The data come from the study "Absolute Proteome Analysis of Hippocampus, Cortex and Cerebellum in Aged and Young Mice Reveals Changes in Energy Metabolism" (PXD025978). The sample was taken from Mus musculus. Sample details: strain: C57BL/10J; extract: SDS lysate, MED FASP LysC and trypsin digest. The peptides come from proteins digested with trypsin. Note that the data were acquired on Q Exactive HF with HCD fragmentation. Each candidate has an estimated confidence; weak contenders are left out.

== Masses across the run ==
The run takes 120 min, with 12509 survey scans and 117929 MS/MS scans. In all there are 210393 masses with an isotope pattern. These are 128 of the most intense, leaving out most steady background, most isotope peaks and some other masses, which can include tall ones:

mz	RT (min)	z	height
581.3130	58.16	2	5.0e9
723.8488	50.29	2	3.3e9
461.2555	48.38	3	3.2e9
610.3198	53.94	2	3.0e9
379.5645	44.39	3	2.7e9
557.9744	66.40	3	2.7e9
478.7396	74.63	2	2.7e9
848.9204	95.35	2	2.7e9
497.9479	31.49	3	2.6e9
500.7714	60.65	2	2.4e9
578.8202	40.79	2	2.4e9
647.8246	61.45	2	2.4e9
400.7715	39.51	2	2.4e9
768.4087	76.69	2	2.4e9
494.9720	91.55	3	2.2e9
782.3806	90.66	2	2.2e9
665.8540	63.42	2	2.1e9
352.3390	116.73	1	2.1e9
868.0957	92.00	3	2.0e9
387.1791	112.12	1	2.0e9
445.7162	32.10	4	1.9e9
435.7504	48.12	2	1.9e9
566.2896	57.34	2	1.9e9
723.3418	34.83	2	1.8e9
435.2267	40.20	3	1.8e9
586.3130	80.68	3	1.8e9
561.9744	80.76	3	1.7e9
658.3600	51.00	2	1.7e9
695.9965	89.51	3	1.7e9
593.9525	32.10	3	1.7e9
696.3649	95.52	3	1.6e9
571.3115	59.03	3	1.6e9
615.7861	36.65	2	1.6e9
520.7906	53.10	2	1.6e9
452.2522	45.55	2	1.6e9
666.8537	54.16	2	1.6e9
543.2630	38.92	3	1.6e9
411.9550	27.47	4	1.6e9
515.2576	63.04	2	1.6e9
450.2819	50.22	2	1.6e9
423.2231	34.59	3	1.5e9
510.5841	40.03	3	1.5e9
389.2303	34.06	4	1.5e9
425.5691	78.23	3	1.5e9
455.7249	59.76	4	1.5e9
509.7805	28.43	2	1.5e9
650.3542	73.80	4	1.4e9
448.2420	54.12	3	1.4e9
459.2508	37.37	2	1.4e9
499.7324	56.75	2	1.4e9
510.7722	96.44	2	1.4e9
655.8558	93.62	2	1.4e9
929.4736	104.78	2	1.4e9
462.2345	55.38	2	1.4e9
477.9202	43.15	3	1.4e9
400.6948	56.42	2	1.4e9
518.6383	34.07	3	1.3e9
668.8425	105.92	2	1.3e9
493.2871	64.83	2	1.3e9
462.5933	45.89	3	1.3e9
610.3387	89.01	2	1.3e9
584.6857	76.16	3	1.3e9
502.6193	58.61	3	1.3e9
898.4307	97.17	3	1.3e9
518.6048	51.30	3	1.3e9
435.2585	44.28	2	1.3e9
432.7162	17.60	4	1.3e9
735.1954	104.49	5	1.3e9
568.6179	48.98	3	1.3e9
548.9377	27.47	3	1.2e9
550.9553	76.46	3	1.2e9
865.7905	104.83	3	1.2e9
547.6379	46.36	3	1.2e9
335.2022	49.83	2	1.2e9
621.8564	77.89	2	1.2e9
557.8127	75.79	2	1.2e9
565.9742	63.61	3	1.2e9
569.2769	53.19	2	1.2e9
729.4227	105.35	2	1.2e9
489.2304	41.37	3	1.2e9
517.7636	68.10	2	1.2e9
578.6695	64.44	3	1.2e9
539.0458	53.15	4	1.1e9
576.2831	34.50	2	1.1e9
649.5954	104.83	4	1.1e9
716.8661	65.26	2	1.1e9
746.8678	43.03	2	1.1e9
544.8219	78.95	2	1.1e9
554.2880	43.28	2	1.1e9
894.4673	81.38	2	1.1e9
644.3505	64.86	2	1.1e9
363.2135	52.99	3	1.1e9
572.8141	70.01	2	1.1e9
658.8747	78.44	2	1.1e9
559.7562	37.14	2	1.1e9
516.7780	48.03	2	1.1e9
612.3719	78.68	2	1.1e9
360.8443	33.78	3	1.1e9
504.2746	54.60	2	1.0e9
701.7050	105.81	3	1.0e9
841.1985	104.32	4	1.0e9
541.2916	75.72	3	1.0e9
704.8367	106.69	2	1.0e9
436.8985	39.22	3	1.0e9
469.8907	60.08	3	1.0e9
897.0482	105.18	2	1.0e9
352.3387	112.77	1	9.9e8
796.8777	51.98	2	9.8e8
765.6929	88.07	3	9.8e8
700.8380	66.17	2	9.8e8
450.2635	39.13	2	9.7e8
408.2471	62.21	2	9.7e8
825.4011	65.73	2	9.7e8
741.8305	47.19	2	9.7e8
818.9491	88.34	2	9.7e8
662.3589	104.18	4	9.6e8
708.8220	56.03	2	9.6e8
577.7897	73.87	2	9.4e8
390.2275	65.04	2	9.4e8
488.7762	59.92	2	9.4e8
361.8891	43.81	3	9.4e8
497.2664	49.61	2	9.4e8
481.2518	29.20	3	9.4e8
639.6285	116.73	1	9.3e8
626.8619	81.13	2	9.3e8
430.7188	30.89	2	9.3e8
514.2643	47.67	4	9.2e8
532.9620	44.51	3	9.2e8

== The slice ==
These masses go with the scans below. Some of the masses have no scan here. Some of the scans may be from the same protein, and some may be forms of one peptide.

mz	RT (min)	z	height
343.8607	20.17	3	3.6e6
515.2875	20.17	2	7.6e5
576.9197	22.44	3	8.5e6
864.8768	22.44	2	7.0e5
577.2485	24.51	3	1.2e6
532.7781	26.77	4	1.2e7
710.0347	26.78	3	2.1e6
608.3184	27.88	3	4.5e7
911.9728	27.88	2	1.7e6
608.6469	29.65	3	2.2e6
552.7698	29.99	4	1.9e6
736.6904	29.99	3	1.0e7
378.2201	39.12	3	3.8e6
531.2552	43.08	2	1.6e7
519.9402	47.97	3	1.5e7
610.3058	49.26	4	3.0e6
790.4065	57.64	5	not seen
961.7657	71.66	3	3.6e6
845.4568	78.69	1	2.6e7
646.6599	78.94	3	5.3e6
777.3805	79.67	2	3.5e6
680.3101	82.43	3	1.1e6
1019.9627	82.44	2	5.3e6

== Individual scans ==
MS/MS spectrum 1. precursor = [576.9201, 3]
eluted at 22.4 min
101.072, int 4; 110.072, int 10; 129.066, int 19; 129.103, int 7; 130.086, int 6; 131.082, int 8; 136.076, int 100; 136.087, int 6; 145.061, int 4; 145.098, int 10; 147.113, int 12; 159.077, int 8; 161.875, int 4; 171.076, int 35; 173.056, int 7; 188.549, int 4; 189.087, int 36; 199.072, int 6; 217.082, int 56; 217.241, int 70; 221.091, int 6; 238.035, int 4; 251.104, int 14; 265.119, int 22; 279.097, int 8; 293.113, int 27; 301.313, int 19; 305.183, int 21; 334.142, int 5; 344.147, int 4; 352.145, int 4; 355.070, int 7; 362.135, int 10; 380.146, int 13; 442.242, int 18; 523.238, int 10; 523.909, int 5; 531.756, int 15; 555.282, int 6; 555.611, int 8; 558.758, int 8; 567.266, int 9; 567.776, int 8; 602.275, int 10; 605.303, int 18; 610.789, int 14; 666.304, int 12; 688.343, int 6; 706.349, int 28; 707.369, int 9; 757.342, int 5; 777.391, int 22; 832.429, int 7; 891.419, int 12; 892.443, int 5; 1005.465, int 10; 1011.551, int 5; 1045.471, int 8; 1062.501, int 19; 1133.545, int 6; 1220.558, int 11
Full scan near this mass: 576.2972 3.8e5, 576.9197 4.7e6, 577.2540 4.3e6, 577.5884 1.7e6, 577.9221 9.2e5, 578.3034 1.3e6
Peptide call: TDYESAGNNATYHGTK, probability 0.99
Fragment matches: {"136.076": "imm Y", "217.082": "b2", "189.087": "a2", "706.349": "y6", "293.113": "int(YE)", "265.119": "int(TY)", "777.391": "y7", "305.183": "y3", "1062.501": "y10", "129.066": "int(AG)", "442.242": "y4", "605.303": "y5", "531.756": "y10^2+", "610.789": "y12^2+", "251.104": "int(DY-CO)", "380.146": "b3", "666.304": "y13-H2O^2+", "147.113": "y1", "891.419": "y8", "1220.558": "y12", "602.275": "y12-NH3^2+", "362.135": "b3-H2O", "523.238": "y10-NH3^2+", "1005.465": "y9", "110.072": "imm H", "567.266": "y11^2+", "558.758": "y11-NH3^2+", "1045.471": "y10-NH3", "159.077": "int(SA)", "279.097": "int(DY)", "131.082": "int(SA-CO)", "129.103": "y1-H2O", "199.072": "b2-H2O", "1133.545": "y11", "130.086": "y1-NH3", "688.343": "y6-H2O", "101.072": "int(AG-CO)", "352.145": "a3"}

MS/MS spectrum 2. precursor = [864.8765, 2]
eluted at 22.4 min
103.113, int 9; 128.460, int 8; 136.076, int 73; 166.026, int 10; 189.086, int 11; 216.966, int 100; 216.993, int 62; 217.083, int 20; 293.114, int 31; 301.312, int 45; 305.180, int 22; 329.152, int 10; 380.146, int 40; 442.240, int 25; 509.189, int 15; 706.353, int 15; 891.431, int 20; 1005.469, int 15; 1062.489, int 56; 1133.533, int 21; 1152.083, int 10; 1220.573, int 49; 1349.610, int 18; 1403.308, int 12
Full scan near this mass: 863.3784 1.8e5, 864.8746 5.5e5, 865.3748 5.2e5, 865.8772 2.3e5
Same neutral mass as scan 1, in a different charge state and at about the same time. The peaks in common include scan 1's y3, y4, y6, y8, y9, y10, y11 and y12.
Peptide call: TDYESAGNNATYHGTK, probability 0.99
Fragment matches: {"136.076": "imm Y", "1062.489": "y10", "1220.573": "y12", "380.146": "b3", "293.114": "int(YE)", "442.240": "y4", "305.180": "y3", "1133.533": "y11", "217.083": "b2", "891.431": "y8", "1349.610": "y13", "706.353": "y6", "1005.469": "y9", "509.189": "b4", "189.086": "a2"}

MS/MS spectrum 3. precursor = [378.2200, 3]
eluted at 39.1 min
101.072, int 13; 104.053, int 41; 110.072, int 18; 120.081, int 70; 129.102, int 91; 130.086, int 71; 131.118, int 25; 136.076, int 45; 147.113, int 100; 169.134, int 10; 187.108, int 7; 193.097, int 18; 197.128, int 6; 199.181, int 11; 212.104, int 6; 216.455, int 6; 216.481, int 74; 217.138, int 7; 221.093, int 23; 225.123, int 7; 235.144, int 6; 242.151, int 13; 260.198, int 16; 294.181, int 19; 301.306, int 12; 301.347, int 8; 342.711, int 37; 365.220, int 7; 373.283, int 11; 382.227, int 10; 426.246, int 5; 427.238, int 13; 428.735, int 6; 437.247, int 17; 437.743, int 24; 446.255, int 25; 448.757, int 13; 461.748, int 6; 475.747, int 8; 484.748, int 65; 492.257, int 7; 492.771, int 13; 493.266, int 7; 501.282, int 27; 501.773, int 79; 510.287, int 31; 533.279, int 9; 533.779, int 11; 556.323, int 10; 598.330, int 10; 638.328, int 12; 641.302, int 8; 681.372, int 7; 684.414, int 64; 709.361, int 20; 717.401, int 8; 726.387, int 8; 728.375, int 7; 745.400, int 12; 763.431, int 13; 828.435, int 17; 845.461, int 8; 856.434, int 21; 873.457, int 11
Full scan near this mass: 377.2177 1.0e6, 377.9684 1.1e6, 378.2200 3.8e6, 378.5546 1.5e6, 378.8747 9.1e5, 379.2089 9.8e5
Peptide call: LQQLREAFK, probability 0.99
Fragment matches: {"147.113": "y1", "129.102": "y1-H2O", "501.773": "y8-NH3^2+", "130.086": "y1-NH3", "120.081": "imm F", "510.287": "y8^2+", "501.282": "y8-H2O^2+", "446.255": "y7^2+", "437.743": "y7-NH3^2+", "294.181": "y2", "437.247": "y7-H2O^2+", "101.072": "imm Q", "242.151": "b2", "382.227": "y6^2+", "225.123": "b2-NH3", "365.220": "y3"}

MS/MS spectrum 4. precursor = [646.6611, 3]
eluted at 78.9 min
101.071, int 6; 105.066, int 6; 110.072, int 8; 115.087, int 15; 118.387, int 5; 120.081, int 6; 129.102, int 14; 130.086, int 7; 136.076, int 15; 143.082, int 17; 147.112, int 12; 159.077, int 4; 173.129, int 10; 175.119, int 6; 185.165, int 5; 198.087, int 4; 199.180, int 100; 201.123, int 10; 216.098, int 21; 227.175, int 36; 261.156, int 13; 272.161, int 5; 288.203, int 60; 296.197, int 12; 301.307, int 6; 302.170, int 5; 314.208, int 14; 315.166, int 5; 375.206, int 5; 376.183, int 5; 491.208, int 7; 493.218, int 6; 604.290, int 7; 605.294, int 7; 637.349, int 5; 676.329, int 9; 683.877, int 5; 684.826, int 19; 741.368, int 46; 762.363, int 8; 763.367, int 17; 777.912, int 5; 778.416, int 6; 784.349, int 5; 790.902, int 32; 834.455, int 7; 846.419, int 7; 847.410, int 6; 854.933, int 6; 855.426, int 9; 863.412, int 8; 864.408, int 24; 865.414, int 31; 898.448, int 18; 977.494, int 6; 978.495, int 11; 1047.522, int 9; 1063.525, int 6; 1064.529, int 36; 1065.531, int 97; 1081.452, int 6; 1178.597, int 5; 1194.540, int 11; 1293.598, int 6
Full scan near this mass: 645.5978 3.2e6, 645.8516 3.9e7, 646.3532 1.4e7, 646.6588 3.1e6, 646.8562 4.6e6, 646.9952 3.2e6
Peptide call: AASQVLNSMWQYRDLR, probability 0.90
Fragment matches: {"288.203": "y2", "741.368": "y11^2+", "790.902": "y12^2+", "684.826": "y10^2+", "898.448": "y14^2+", "143.082": "b2", "115.087": "a2", "136.076": "imm Y", "846.419": "y13-NH3^2+", "175.119": "y1", "854.933": "y13^2+", "101.071": "imm Q", "315.166": "int(SQV)"}
Probable second peptide in the scan: LISLTSALDDNK (2+, m/z 645.35): y1 147.112, b2 227.175, y2 261.156, b3 314.208, y3 376.183, y4 491.208, y5 604.290, y7 762.363, y8 863.412, y10 1063.525

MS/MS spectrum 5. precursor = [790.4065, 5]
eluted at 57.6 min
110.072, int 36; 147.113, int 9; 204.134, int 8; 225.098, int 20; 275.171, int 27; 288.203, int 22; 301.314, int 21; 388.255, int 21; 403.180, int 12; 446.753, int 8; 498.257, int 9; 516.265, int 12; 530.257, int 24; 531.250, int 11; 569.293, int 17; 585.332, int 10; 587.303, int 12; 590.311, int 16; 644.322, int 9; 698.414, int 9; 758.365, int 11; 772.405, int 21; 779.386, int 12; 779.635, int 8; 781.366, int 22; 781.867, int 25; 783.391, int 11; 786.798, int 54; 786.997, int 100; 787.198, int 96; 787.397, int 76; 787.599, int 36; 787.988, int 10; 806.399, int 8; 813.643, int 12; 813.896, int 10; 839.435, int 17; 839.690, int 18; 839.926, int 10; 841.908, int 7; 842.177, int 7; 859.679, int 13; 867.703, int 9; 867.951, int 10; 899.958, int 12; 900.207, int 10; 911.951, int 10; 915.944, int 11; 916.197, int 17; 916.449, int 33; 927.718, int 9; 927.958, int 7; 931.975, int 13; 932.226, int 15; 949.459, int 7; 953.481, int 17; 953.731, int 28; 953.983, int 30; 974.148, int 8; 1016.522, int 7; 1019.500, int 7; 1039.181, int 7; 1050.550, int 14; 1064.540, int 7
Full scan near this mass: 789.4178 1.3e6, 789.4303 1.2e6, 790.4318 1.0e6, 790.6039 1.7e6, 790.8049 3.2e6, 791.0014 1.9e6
Peptide call: HSQELYATATLQRPGSLAAGSRASYSSQHGHLAPELR, probability 0.60
Fragment matches: {"786.997": "precursor-NH3^5+", "787.198": "precursor-NH3^5+ isotope", "787.397": "precursor-NH3^5+ 2nd isotope", "786.798": "precursor-H2O^5+", "110.072": "imm H", "787.599": "precursor-NH3^5+ 3rd isotope", "953.983": "b18-H2O^2+", "288.203": "y2", "225.098": "b2", "585.332": "y5", "698.414": "y6", "446.753": "y8^2+", "1019.500": "b29^3+"}

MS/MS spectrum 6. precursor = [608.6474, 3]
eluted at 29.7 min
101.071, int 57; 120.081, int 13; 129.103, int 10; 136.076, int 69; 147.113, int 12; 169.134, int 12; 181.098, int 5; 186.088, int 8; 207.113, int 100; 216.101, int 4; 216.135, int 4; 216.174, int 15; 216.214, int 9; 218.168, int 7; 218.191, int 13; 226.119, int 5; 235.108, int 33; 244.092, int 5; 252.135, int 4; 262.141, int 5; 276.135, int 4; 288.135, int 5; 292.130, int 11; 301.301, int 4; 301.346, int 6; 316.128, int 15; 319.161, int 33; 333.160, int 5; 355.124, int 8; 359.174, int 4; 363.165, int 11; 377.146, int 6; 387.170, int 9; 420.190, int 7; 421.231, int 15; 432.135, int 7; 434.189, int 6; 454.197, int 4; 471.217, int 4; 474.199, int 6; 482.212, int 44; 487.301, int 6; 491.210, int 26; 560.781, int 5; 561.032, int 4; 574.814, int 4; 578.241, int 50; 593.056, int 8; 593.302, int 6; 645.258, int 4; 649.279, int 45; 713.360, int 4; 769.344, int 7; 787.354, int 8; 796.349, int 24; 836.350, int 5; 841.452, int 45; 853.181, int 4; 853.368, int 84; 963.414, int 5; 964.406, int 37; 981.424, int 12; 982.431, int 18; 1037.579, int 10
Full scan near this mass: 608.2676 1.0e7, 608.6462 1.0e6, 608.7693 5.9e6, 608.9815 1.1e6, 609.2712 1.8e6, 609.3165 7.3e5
Peptide call: QN[Deamidated]QVSTQPVPQEPSRK, probability 0.50
Fragment matches: {"101.071": "a1", "841.452": "y7", "421.231": "y7^2+", "147.113": "y1", "129.103": "y1-H2O", "1037.579": "y9", "787.354": "b7", "355.124": "b3-NH3", "769.344": "b7-H2O", "487.301": "y4", "244.092": "b2", "574.814": "y10-NH3^2+", "454.197": "b4-NH3", "216.101": "a2", "471.217": "b4"}

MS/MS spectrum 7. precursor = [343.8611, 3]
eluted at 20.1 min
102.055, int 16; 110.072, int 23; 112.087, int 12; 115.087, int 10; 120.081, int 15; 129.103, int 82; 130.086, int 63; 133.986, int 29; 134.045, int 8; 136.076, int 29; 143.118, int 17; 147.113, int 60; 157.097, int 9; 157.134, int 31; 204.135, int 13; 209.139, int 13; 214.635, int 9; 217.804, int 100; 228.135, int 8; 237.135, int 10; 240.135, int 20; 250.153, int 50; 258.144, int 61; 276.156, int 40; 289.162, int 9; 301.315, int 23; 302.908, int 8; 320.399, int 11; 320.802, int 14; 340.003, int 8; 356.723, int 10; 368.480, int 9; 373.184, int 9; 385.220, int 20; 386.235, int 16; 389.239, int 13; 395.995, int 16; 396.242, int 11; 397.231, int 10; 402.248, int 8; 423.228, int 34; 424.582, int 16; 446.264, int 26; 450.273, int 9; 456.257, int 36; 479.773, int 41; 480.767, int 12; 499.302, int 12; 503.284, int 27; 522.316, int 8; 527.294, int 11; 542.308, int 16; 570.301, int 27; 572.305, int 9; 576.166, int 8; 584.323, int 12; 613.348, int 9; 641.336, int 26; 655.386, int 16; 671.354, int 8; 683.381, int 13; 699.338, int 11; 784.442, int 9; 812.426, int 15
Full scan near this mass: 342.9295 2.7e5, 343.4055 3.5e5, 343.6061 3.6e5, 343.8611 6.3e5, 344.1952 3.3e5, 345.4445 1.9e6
Peptide call: ALRDAGGIEK, probability 0.99
Fragment matches: {"129.103": "y1-H2O", "130.086": "y1-NH3", "258.144": "y2-H2O", "147.113": "y1", "479.773": "y9^2+", "276.156": "y2", "456.257": "b4", "423.228": "y8^2+", "157.134": "a2", "503.284": "y5", "641.336": "b7", "446.264": "y4", "385.220": "int(LRD)", "102.055": "imm E", "389.239": "y3", "499.302": "a5", "112.087": "imm R-NH3", "527.294": "b5", "228.135": "int(GGI)"}

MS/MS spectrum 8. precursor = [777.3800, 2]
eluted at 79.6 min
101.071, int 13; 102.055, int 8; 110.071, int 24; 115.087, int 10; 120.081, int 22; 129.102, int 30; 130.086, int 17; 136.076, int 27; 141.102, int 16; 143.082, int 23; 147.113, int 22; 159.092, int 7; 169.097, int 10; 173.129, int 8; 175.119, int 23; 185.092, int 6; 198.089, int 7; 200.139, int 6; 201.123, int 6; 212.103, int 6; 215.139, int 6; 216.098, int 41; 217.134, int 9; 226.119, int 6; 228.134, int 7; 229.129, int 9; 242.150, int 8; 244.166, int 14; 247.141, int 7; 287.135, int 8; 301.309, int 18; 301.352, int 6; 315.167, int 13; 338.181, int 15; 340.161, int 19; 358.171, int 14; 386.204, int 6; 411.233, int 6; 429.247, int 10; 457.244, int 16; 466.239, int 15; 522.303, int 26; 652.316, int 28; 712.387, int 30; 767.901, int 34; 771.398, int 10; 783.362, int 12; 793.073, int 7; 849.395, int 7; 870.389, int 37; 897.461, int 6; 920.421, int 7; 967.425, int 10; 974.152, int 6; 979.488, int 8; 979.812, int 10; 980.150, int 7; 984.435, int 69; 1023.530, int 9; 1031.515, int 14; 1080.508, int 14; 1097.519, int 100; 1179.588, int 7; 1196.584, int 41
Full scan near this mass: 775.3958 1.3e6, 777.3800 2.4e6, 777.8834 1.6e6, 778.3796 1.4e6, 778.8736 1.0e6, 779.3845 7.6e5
Peptide call: AASQVLNSMWQYR, probability 0.99
Fragment matches: {"1097.519": "y8", "984.435": "y7", "216.098": "int(SQ)", "1196.584": "y9", "870.389": "y6", "652.316": "y4", "136.076": "imm Y", "143.082": "b2", "175.119": "y1", "340.161": "b4-H2O", "457.244": "b5", "466.239": "y3", "338.181": "y2", "358.171": "b4", "101.071": "imm Q", "315.167": "int(SQV)", "783.362": "y5", "771.398": "b8", "115.087": "a2", "429.247": "a5", "287.135": "int(ASQ)", "228.134": "int(QV)", "159.092": "imm W", "212.103": "b3-H2O", "200.139": "int(QV-CO)", "386.204": "int(ASQV)"}

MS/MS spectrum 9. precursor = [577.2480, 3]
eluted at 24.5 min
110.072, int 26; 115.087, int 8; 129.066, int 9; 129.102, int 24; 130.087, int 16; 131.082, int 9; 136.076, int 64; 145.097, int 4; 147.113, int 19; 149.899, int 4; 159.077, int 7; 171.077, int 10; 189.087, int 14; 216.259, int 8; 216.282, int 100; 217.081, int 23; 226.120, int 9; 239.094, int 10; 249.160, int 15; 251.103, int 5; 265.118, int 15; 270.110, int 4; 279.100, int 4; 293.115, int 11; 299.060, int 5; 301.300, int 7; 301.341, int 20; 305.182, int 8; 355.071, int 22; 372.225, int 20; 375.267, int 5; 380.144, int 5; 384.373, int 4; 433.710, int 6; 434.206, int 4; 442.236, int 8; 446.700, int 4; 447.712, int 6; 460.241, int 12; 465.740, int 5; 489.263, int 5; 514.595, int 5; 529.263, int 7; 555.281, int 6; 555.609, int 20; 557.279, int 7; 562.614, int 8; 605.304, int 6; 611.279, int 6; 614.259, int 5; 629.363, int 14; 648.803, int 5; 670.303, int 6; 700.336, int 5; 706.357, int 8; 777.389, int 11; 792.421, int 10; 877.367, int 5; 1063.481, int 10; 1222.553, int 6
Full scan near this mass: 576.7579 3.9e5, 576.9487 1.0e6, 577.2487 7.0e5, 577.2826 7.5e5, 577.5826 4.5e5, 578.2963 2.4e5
Peptide call: TDYESAGDNATYHGTK, probability 0.99
Fragment matches: {"136.076": "imm Y", "110.072": "imm H", "129.102": "y1-H2O", "217.081": "b2", "147.113": "y1", "130.087": "y1-NH3", "189.087": "a2", "777.389": "y7", "1063.481": "y10", "442.236": "y4", "305.182": "y3", "706.357": "y6", "605.304": "y5", "611.279": "y12^2+", "380.144": "b3"}

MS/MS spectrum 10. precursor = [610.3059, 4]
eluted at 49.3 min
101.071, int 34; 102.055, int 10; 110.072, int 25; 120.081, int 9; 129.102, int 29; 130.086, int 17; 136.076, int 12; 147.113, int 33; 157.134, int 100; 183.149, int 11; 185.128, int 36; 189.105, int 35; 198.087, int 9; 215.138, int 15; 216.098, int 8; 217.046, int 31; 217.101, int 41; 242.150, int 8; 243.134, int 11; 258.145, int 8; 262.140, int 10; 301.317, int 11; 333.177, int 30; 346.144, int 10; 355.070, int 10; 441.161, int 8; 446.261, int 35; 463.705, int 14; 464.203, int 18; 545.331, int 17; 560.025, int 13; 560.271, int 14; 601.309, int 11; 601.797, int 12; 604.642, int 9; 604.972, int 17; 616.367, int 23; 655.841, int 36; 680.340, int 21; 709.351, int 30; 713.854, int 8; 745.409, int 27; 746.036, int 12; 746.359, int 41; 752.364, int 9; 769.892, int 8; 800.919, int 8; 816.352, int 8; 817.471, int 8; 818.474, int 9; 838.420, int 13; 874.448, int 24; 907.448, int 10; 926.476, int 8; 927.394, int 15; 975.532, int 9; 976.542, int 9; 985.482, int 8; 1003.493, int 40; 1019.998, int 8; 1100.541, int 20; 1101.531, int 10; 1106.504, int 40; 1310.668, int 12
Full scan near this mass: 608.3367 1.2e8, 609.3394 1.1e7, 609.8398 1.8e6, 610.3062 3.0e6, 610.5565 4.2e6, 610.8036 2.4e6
Peptide call: ALQSPEHHIDPIYEDRVYQK, probability 0.90
Fragment matches: {"157.134": "a2", "746.359": "b7-NH3", "655.841": "y10^2+", "185.128": "b2", "101.071": "imm Q", "147.113": "y1", "709.351": "y17^3+", "129.102": "y1-H2O", "110.072": "imm H", "680.340": "y16^3+", "1100.541": "y8", "130.086": "y1-NH3", "604.972": "y14^3+", "838.420": "y13^2+", "1310.668": "y10", "136.076": "imm Y", "102.055": "imm E", "769.892": "y12^2+", "1019.998": "y16^2+", "258.145": "y2-NH3"}

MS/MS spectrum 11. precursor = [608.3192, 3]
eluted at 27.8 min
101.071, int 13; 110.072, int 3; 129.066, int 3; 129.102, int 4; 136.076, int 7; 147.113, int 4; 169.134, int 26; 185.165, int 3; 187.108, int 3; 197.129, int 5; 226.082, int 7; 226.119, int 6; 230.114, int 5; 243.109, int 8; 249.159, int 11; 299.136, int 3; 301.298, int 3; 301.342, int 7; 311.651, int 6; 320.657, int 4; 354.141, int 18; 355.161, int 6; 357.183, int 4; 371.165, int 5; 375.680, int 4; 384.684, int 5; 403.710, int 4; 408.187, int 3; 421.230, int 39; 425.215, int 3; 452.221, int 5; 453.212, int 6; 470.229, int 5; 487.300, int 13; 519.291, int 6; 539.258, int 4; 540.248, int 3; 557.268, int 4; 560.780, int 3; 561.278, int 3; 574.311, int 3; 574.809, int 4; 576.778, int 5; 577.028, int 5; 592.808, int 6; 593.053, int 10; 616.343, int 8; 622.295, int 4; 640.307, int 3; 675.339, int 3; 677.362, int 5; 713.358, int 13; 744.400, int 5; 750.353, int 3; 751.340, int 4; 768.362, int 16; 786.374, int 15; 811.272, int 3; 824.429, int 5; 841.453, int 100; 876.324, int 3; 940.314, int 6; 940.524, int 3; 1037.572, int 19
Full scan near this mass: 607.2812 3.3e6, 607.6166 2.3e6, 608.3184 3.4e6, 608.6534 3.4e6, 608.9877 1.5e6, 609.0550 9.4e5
Peptide call: QNQVSTQPVPQEPSRK, probability 0.99
Fragment matches: {"841.453": "y7", "421.230": "y7^2+", "169.134": "int(PV-CO)", "1037.572": "y9", "354.141": "b3-NH3", "768.362": "b7-H2O", "786.374": "b7", "487.300": "y4", "101.071": "a1", "616.343": "y5", "243.109": "b2", "226.082": "b2-NH3", "226.119": "int(QP)", "453.212": "b4-NH3", "355.161": "int(PQE)", "519.291": "y9^2+", "744.400": "y6", "677.362": "y12^2+", "197.129": "int(PV)", "452.221": "b4-H2O", "371.165": "b3", "230.114": "int(TQ)", "824.429": "y7-NH3", "574.809": "y10-NH3^2+", "129.102": "y1-H2O", "147.113": "y1", "539.258": "b5-H2O", "557.268": "b5", "574.311": "y10-H2O^2+", "940.524": "y8", "640.307": "b6-H2O", "187.108": "int(VS)"}

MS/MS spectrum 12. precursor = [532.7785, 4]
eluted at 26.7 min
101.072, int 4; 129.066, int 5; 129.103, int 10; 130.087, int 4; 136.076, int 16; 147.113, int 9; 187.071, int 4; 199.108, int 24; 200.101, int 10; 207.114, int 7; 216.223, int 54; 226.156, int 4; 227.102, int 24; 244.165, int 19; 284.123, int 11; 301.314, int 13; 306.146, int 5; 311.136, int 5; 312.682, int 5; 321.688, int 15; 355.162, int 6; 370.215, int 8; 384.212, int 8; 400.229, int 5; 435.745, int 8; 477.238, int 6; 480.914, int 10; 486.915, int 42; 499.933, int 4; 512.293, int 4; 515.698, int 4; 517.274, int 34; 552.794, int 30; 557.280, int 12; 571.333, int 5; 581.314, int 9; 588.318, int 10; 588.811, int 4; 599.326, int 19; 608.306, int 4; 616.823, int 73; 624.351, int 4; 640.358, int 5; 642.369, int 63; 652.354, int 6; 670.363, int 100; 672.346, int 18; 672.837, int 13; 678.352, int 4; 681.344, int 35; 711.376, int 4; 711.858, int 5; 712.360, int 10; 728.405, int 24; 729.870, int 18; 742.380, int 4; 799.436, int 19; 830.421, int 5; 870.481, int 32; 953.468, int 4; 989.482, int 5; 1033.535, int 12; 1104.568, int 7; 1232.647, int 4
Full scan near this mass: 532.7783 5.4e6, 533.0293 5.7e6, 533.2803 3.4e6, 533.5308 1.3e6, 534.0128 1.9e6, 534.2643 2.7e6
Peptide call: LQRGGSAPEGAAYAAPRGSSPK, probability 0.99
Fragment matches: {"670.363": "b7", "616.823": "y13^2+", "642.369": "a7", "486.915": "y15^3+", "681.344": "y14^2+", "517.274": "y10^2+", "870.481": "y9", "552.794": "y11^2+", "227.102": "int(PE)", "728.405": "y7", "199.108": "int(PE-CO)", "599.326": "b6", "799.436": "y8", "244.165": "y2", "672.346": "y21^3+", "729.870": "y15^2+", "136.076": "imm Y", "672.837": "y14-NH3^2+", "1033.535": "y10", "284.123": "int(PEG)", "588.318": "y12^2+", "200.101": "int(GAA)", "129.103": "y1-H2O", "581.314": "b6-H2O", "147.113": "y1", "435.745": "y9^2+", "384.212": "b8^2+", "1104.568": "y11", "355.162": "int(APEG)", "652.354": "b7-H2O", "477.238": "b10^2+", "400.229": "y8^2+", "306.146": "int(AAY)", "571.333": "a6", "129.066": "int(GA)", "608.306": "y13-NH3^2+", "226.156": "y2-H2O", "130.087": "y1-NH3", "512.293": "b5", "711.376": "y7-NH3", "101.072": "imm Q", "187.071": "int(EG)", "1232.647": "y13"}

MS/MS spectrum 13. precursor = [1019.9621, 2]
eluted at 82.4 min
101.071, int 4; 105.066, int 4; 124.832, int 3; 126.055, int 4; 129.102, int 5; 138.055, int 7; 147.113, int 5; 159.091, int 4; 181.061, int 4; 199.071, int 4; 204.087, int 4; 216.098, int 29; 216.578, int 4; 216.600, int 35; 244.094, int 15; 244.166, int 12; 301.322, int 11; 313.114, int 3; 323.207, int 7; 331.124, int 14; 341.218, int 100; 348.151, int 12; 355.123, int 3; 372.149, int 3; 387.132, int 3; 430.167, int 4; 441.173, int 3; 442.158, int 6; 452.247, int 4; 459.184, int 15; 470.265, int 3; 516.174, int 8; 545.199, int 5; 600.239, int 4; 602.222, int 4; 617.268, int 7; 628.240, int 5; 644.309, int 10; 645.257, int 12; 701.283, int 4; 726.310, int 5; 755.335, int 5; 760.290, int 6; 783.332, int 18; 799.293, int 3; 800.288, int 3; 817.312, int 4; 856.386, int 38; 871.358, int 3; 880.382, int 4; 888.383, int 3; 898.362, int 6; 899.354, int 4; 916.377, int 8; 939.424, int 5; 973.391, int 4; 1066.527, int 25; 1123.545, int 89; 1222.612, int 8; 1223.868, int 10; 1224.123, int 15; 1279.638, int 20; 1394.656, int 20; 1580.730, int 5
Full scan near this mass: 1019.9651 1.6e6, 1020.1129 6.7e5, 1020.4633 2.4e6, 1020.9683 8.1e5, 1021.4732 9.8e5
Peptide call: SQDQWDGVGPLPDCAEPPK, probability 0.99
Fragment matches: {"341.218": "y3", "1123.545": "y11", "856.386": "y8", "216.098": "b2", "1066.527": "y10", "1279.638": "y13", "1394.656": "y14", "459.184": "b4", "244.094": "int(QD)", "331.124": "b3", "244.166": "y2", "645.257": "b5", "644.309": "y6", "916.377": "b8", "1222.612": "y12", "516.174": "int(PDCAE)", "617.268": "a5", "323.207": "y3-H2O", "760.290": "b6", "442.158": "b4-NH3", "898.362": "b8-H2O", "1580.730": "y15", "129.102": "y1-H2O", "628.240": "b5-NH3", "545.199": "int(DQWD)", "147.113": "y1", "159.091": "imm W", "817.312": "b7", "101.071": "imm Q", "452.247": "y4-H2O", "973.391": "b9", "199.071": "b2-NH3", "899.354": "b8-NH3", "470.265": "y4", "800.288": "b7-NH3", "387.132": "int(PDCA)", "888.383": "a8", "441.173": "b4-H2O", "372.149": "int(QDQ)", "799.293": "b7-H2O", "313.114": "b3-H2O"}

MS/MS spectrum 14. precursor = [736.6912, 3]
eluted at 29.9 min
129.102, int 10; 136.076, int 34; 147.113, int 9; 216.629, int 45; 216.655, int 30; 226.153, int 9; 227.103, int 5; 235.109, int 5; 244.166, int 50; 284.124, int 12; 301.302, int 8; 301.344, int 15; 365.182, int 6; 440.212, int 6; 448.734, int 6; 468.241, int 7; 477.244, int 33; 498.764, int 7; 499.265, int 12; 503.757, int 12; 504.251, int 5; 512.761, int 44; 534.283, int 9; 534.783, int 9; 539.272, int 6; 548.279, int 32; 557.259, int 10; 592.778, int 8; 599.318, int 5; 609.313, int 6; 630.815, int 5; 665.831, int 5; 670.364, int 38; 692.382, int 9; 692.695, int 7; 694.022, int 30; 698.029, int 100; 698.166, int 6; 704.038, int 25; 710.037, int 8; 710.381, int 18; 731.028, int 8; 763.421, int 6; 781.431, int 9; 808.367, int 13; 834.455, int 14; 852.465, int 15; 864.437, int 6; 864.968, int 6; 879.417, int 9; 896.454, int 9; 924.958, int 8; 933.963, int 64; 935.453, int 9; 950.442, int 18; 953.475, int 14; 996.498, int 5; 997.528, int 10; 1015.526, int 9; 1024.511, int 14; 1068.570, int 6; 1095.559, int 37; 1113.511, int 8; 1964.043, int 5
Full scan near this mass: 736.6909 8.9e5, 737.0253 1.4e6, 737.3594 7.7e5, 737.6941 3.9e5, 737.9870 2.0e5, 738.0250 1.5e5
Relative to scan 12, the neutral mass is about 79.97 Da heavier. Shared peaks include scan 12's b6, b7, b10^2+, y1 and y2. Shifted by that mass, divided by the ion's charge: scan 12's y7 to 808.367, y8 to 879.417, y8^2+ to 440.212, y9 to 950.442, y10 to 1113.511.
Peptide call: LQRGGSAPEGAAYAAPRGSS[Phospho]PK, probability 0.95
Fragment matches: {"933.963": "b20-H3PO4^2+", "244.166": "y2", "512.761": "b11^2+", "670.364": "b7", "1095.559": "b12", "136.076": "imm Y", "477.244": "b10^2+", "548.279": "b12^2+", "704.038": "precursor-H3PO4^3+", "950.442": "y9", "710.381": "y7-H3PO4", "852.465": "y9-H3PO4", "953.475": "b10", "1024.511": "b11", "808.367": "y7", "503.757": "b11-H2O^2+", "284.124": "int(PEG)", "129.102": "y1-H2O", "557.259": "y10^2+", "226.153": "y2-H2O", "781.431": "y8-H3PO4", "879.417": "y8", "896.454": "b9", "1015.526": "y10-H3PO4", "147.113": "y1", "935.453": "b10-H2O", "1113.511": "y10", "731.028": "precursor-NH3^3+", "592.778": "y11^2+", "468.241": "b10-H2O^2+", "539.272": "b12-H2O^2+", "448.734": "b9^2+", "440.212": "y8^2+", "235.109": "int(AY)", "599.318": "b6", "227.103": "int(PE)", "504.251": "b11-NH3^2+"}

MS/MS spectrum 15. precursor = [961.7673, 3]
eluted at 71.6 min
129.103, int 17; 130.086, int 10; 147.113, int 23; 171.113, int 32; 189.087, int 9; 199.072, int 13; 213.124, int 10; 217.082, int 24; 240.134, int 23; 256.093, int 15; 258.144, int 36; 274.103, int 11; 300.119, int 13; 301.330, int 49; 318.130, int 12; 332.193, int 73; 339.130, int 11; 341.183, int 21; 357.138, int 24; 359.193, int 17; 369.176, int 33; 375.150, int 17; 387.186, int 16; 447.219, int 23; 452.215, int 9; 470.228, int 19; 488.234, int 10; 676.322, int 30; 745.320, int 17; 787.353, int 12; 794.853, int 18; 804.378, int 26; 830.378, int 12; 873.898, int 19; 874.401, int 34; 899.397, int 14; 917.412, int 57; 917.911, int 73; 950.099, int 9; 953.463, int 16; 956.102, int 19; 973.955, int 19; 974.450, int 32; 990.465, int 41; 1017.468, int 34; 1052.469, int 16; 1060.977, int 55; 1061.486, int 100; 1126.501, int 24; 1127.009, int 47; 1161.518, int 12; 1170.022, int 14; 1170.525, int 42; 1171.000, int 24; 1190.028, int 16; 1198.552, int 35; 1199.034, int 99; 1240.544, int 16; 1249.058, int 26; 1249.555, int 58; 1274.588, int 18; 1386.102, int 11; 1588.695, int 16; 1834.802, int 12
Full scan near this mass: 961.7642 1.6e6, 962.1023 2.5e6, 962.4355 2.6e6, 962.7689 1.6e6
Peptide call: LGSETGSMSSISSAGEQFHWQTQDGQK, probability 0.99
Fragment matches: {"1061.486": "y19^2+ isotope", "332.193": "y3", "917.911": "y16^2+ isotope", "1249.555": "y23^2+ isotope", "917.412": "y16^2+", "1060.977": "y19^2+", "1127.009": "y20^2+ isotope", "990.465": "y8", "258.144": "b3", "1017.468": "y18^2+", "874.401": "y15^2+ isotope", "369.176": "b4-H2O", "171.113": "b2", "974.450": "y17^2+ isotope", "676.322": "y6", "1249.058": "y23^2+", "804.378": "y7", "217.082": "int(SE)", "1126.501": "y20^2+", "240.134": "b3-H2O", "147.113": "y1", "447.219": "y4", "470.228": "b5-H2O", "873.898": "y15^2+", "973.955": "y17^2+", "956.102": "precursor-NH3^3+", "1274.588": "y10", "794.853": "y13^2+", "129.103": "y1-H2O", "359.193": "a4", "745.320": "b8-H2O", "375.150": "int(GSET)", "1190.028": "y22-NH3^2+", "387.186": "b4", "1240.544": "y23-NH3^2+", "1588.695": "y13", "1052.469": "y19-NH3^2+", "256.093": "int(GSE-H2O)", "1170.022": "y21^2+", "199.072": "int(SE-H2O)", "300.119": "int(SET-H2O)", "1161.518": "y21-NH3^2+", "318.130": "int(SET)", "830.378": "y14^2+", "787.353": "y7-NH3", "274.103": "int(GSE)", "488.234": "b5", "130.086": "y1-NH3", "189.087": "int(SE-CO)"}

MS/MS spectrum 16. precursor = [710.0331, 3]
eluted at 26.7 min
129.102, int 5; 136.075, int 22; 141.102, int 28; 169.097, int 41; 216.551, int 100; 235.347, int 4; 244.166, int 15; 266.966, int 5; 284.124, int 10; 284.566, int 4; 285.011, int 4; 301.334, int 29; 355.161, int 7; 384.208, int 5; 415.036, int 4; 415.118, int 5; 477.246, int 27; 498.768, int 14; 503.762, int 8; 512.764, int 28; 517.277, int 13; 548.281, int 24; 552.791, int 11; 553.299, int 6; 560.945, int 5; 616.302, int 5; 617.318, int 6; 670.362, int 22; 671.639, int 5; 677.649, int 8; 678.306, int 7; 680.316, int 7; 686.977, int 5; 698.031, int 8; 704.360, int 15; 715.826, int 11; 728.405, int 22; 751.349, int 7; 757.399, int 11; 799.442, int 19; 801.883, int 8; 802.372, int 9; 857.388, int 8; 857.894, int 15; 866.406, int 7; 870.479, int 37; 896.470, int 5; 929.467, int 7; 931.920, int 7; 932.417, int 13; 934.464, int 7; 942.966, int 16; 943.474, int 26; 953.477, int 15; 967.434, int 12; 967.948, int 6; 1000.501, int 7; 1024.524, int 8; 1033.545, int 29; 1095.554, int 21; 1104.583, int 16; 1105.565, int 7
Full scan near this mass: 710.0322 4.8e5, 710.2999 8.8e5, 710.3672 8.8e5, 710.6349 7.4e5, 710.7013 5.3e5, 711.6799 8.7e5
The same neutral mass as scan 12, in a different charge state and at about the same time. The peaks in common include that scan's y2, y7, y8, y9, y10, y10^2+, y11 and y11^2+.
Peptide call: LQRGGSAPEGAAYAAPRGSSPK, probability 0.90
Fragment matches: {"169.097": "int(AP)", "870.479": "y9", "1033.545": "y10", "141.102": "int(AP-CO)", "512.764": "b11^2+", "477.246": "b10^2+", "943.474": "b20^2+ isotope", "548.281": "b12^2+", "670.362": "b7", "136.075": "imm Y", "728.405": "y7", "1095.554": "b12", "799.442": "y8", "1104.583": "y11", "942.966": "b20^2+", "244.166": "y2", "953.477": "b10", "704.360": "precursor-NH3^3+", "517.277": "y10^2+", "552.791": "y11^2+", "284.124": "int(PEG)", "1024.524": "b11", "503.762": "b11-H2O^2+", "934.464": "b20-NH3^2+", "355.161": "int(APEG)", "896.470": "b9", "129.102": "y1-H2O", "384.208": "b8^2+"}

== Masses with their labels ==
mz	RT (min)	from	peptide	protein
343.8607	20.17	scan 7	ALRDAGGIEK	Ctnnd2
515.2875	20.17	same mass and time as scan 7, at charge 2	ALRDAGGIEK	Ctnnd2
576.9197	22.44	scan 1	TDYESAGNNATYHGTK	Ctnnd2
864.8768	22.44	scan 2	TDYESAGNNATYHGTK	Ctnnd2
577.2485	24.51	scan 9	TDYESAGDNATYHGTK	Ctnnd2 (or a close relative)
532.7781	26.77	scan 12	LQRGGSAPEGAAYAAPRGSSPK	Ctnnd2
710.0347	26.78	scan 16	LQRGGSAPEGAAYAAPRGSSPK	Ctnnd2
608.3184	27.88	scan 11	QNQVSTQPVPQEPSRK	Ctnnd2
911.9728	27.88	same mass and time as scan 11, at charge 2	QNQVSTQPVPQEPSRK	Ctnnd2
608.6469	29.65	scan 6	QN[Deamidated]QVSTQPVPQEPSRK (uncertain)	Ctnnd2, if the peptide is right
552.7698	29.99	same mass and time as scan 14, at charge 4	LQRGGSAPEGAAYAAPRGSS[Phospho]PK	Ctnnd2
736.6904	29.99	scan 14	LQRGGSAPEGAAYAAPRGSS[Phospho]PK	Ctnnd2
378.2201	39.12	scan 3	LQQLREAFK	Aldh3b1
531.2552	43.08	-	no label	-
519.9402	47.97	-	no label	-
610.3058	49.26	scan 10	ALQSPEHHIDPIYEDRVYQK	Ctnnd2
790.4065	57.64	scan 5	HSQELYATATLQRPGSLAAGSRASYSSQHGHLAPELR (uncertain)	Ctnnd2, if the peptide is right
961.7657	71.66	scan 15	LGSETGSMSSISSAGEQFHWQTQDGQK	Ctnnd2
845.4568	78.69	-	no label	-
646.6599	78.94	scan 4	AASQVLNSMWQYRDLR	Ctnnd2
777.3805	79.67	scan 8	AASQVLNSMWQYR	Ctnnd2
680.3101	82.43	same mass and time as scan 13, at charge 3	SQDQWDGVGPLPDCAEPPK	Ctnnd2
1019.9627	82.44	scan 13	SQDQWDGVGPLPDCAEPPK	Ctnnd2

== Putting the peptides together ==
- Scans 1, 2, 4, 7, 8, 9, 10, 11, 12, 13, 14, 15 and 16: 10 peptides of Catenin delta-2 (Ctnnd2, O35927). These scans cover residues 85-111, 277-298, 409-428, 815-833, 1002-1011, 1030-1045, 1110-1125 and 1159-1174 of its 1247 residues. 1 of the peptides could also come from a close relative. Scans 5 and 6 may belong here too.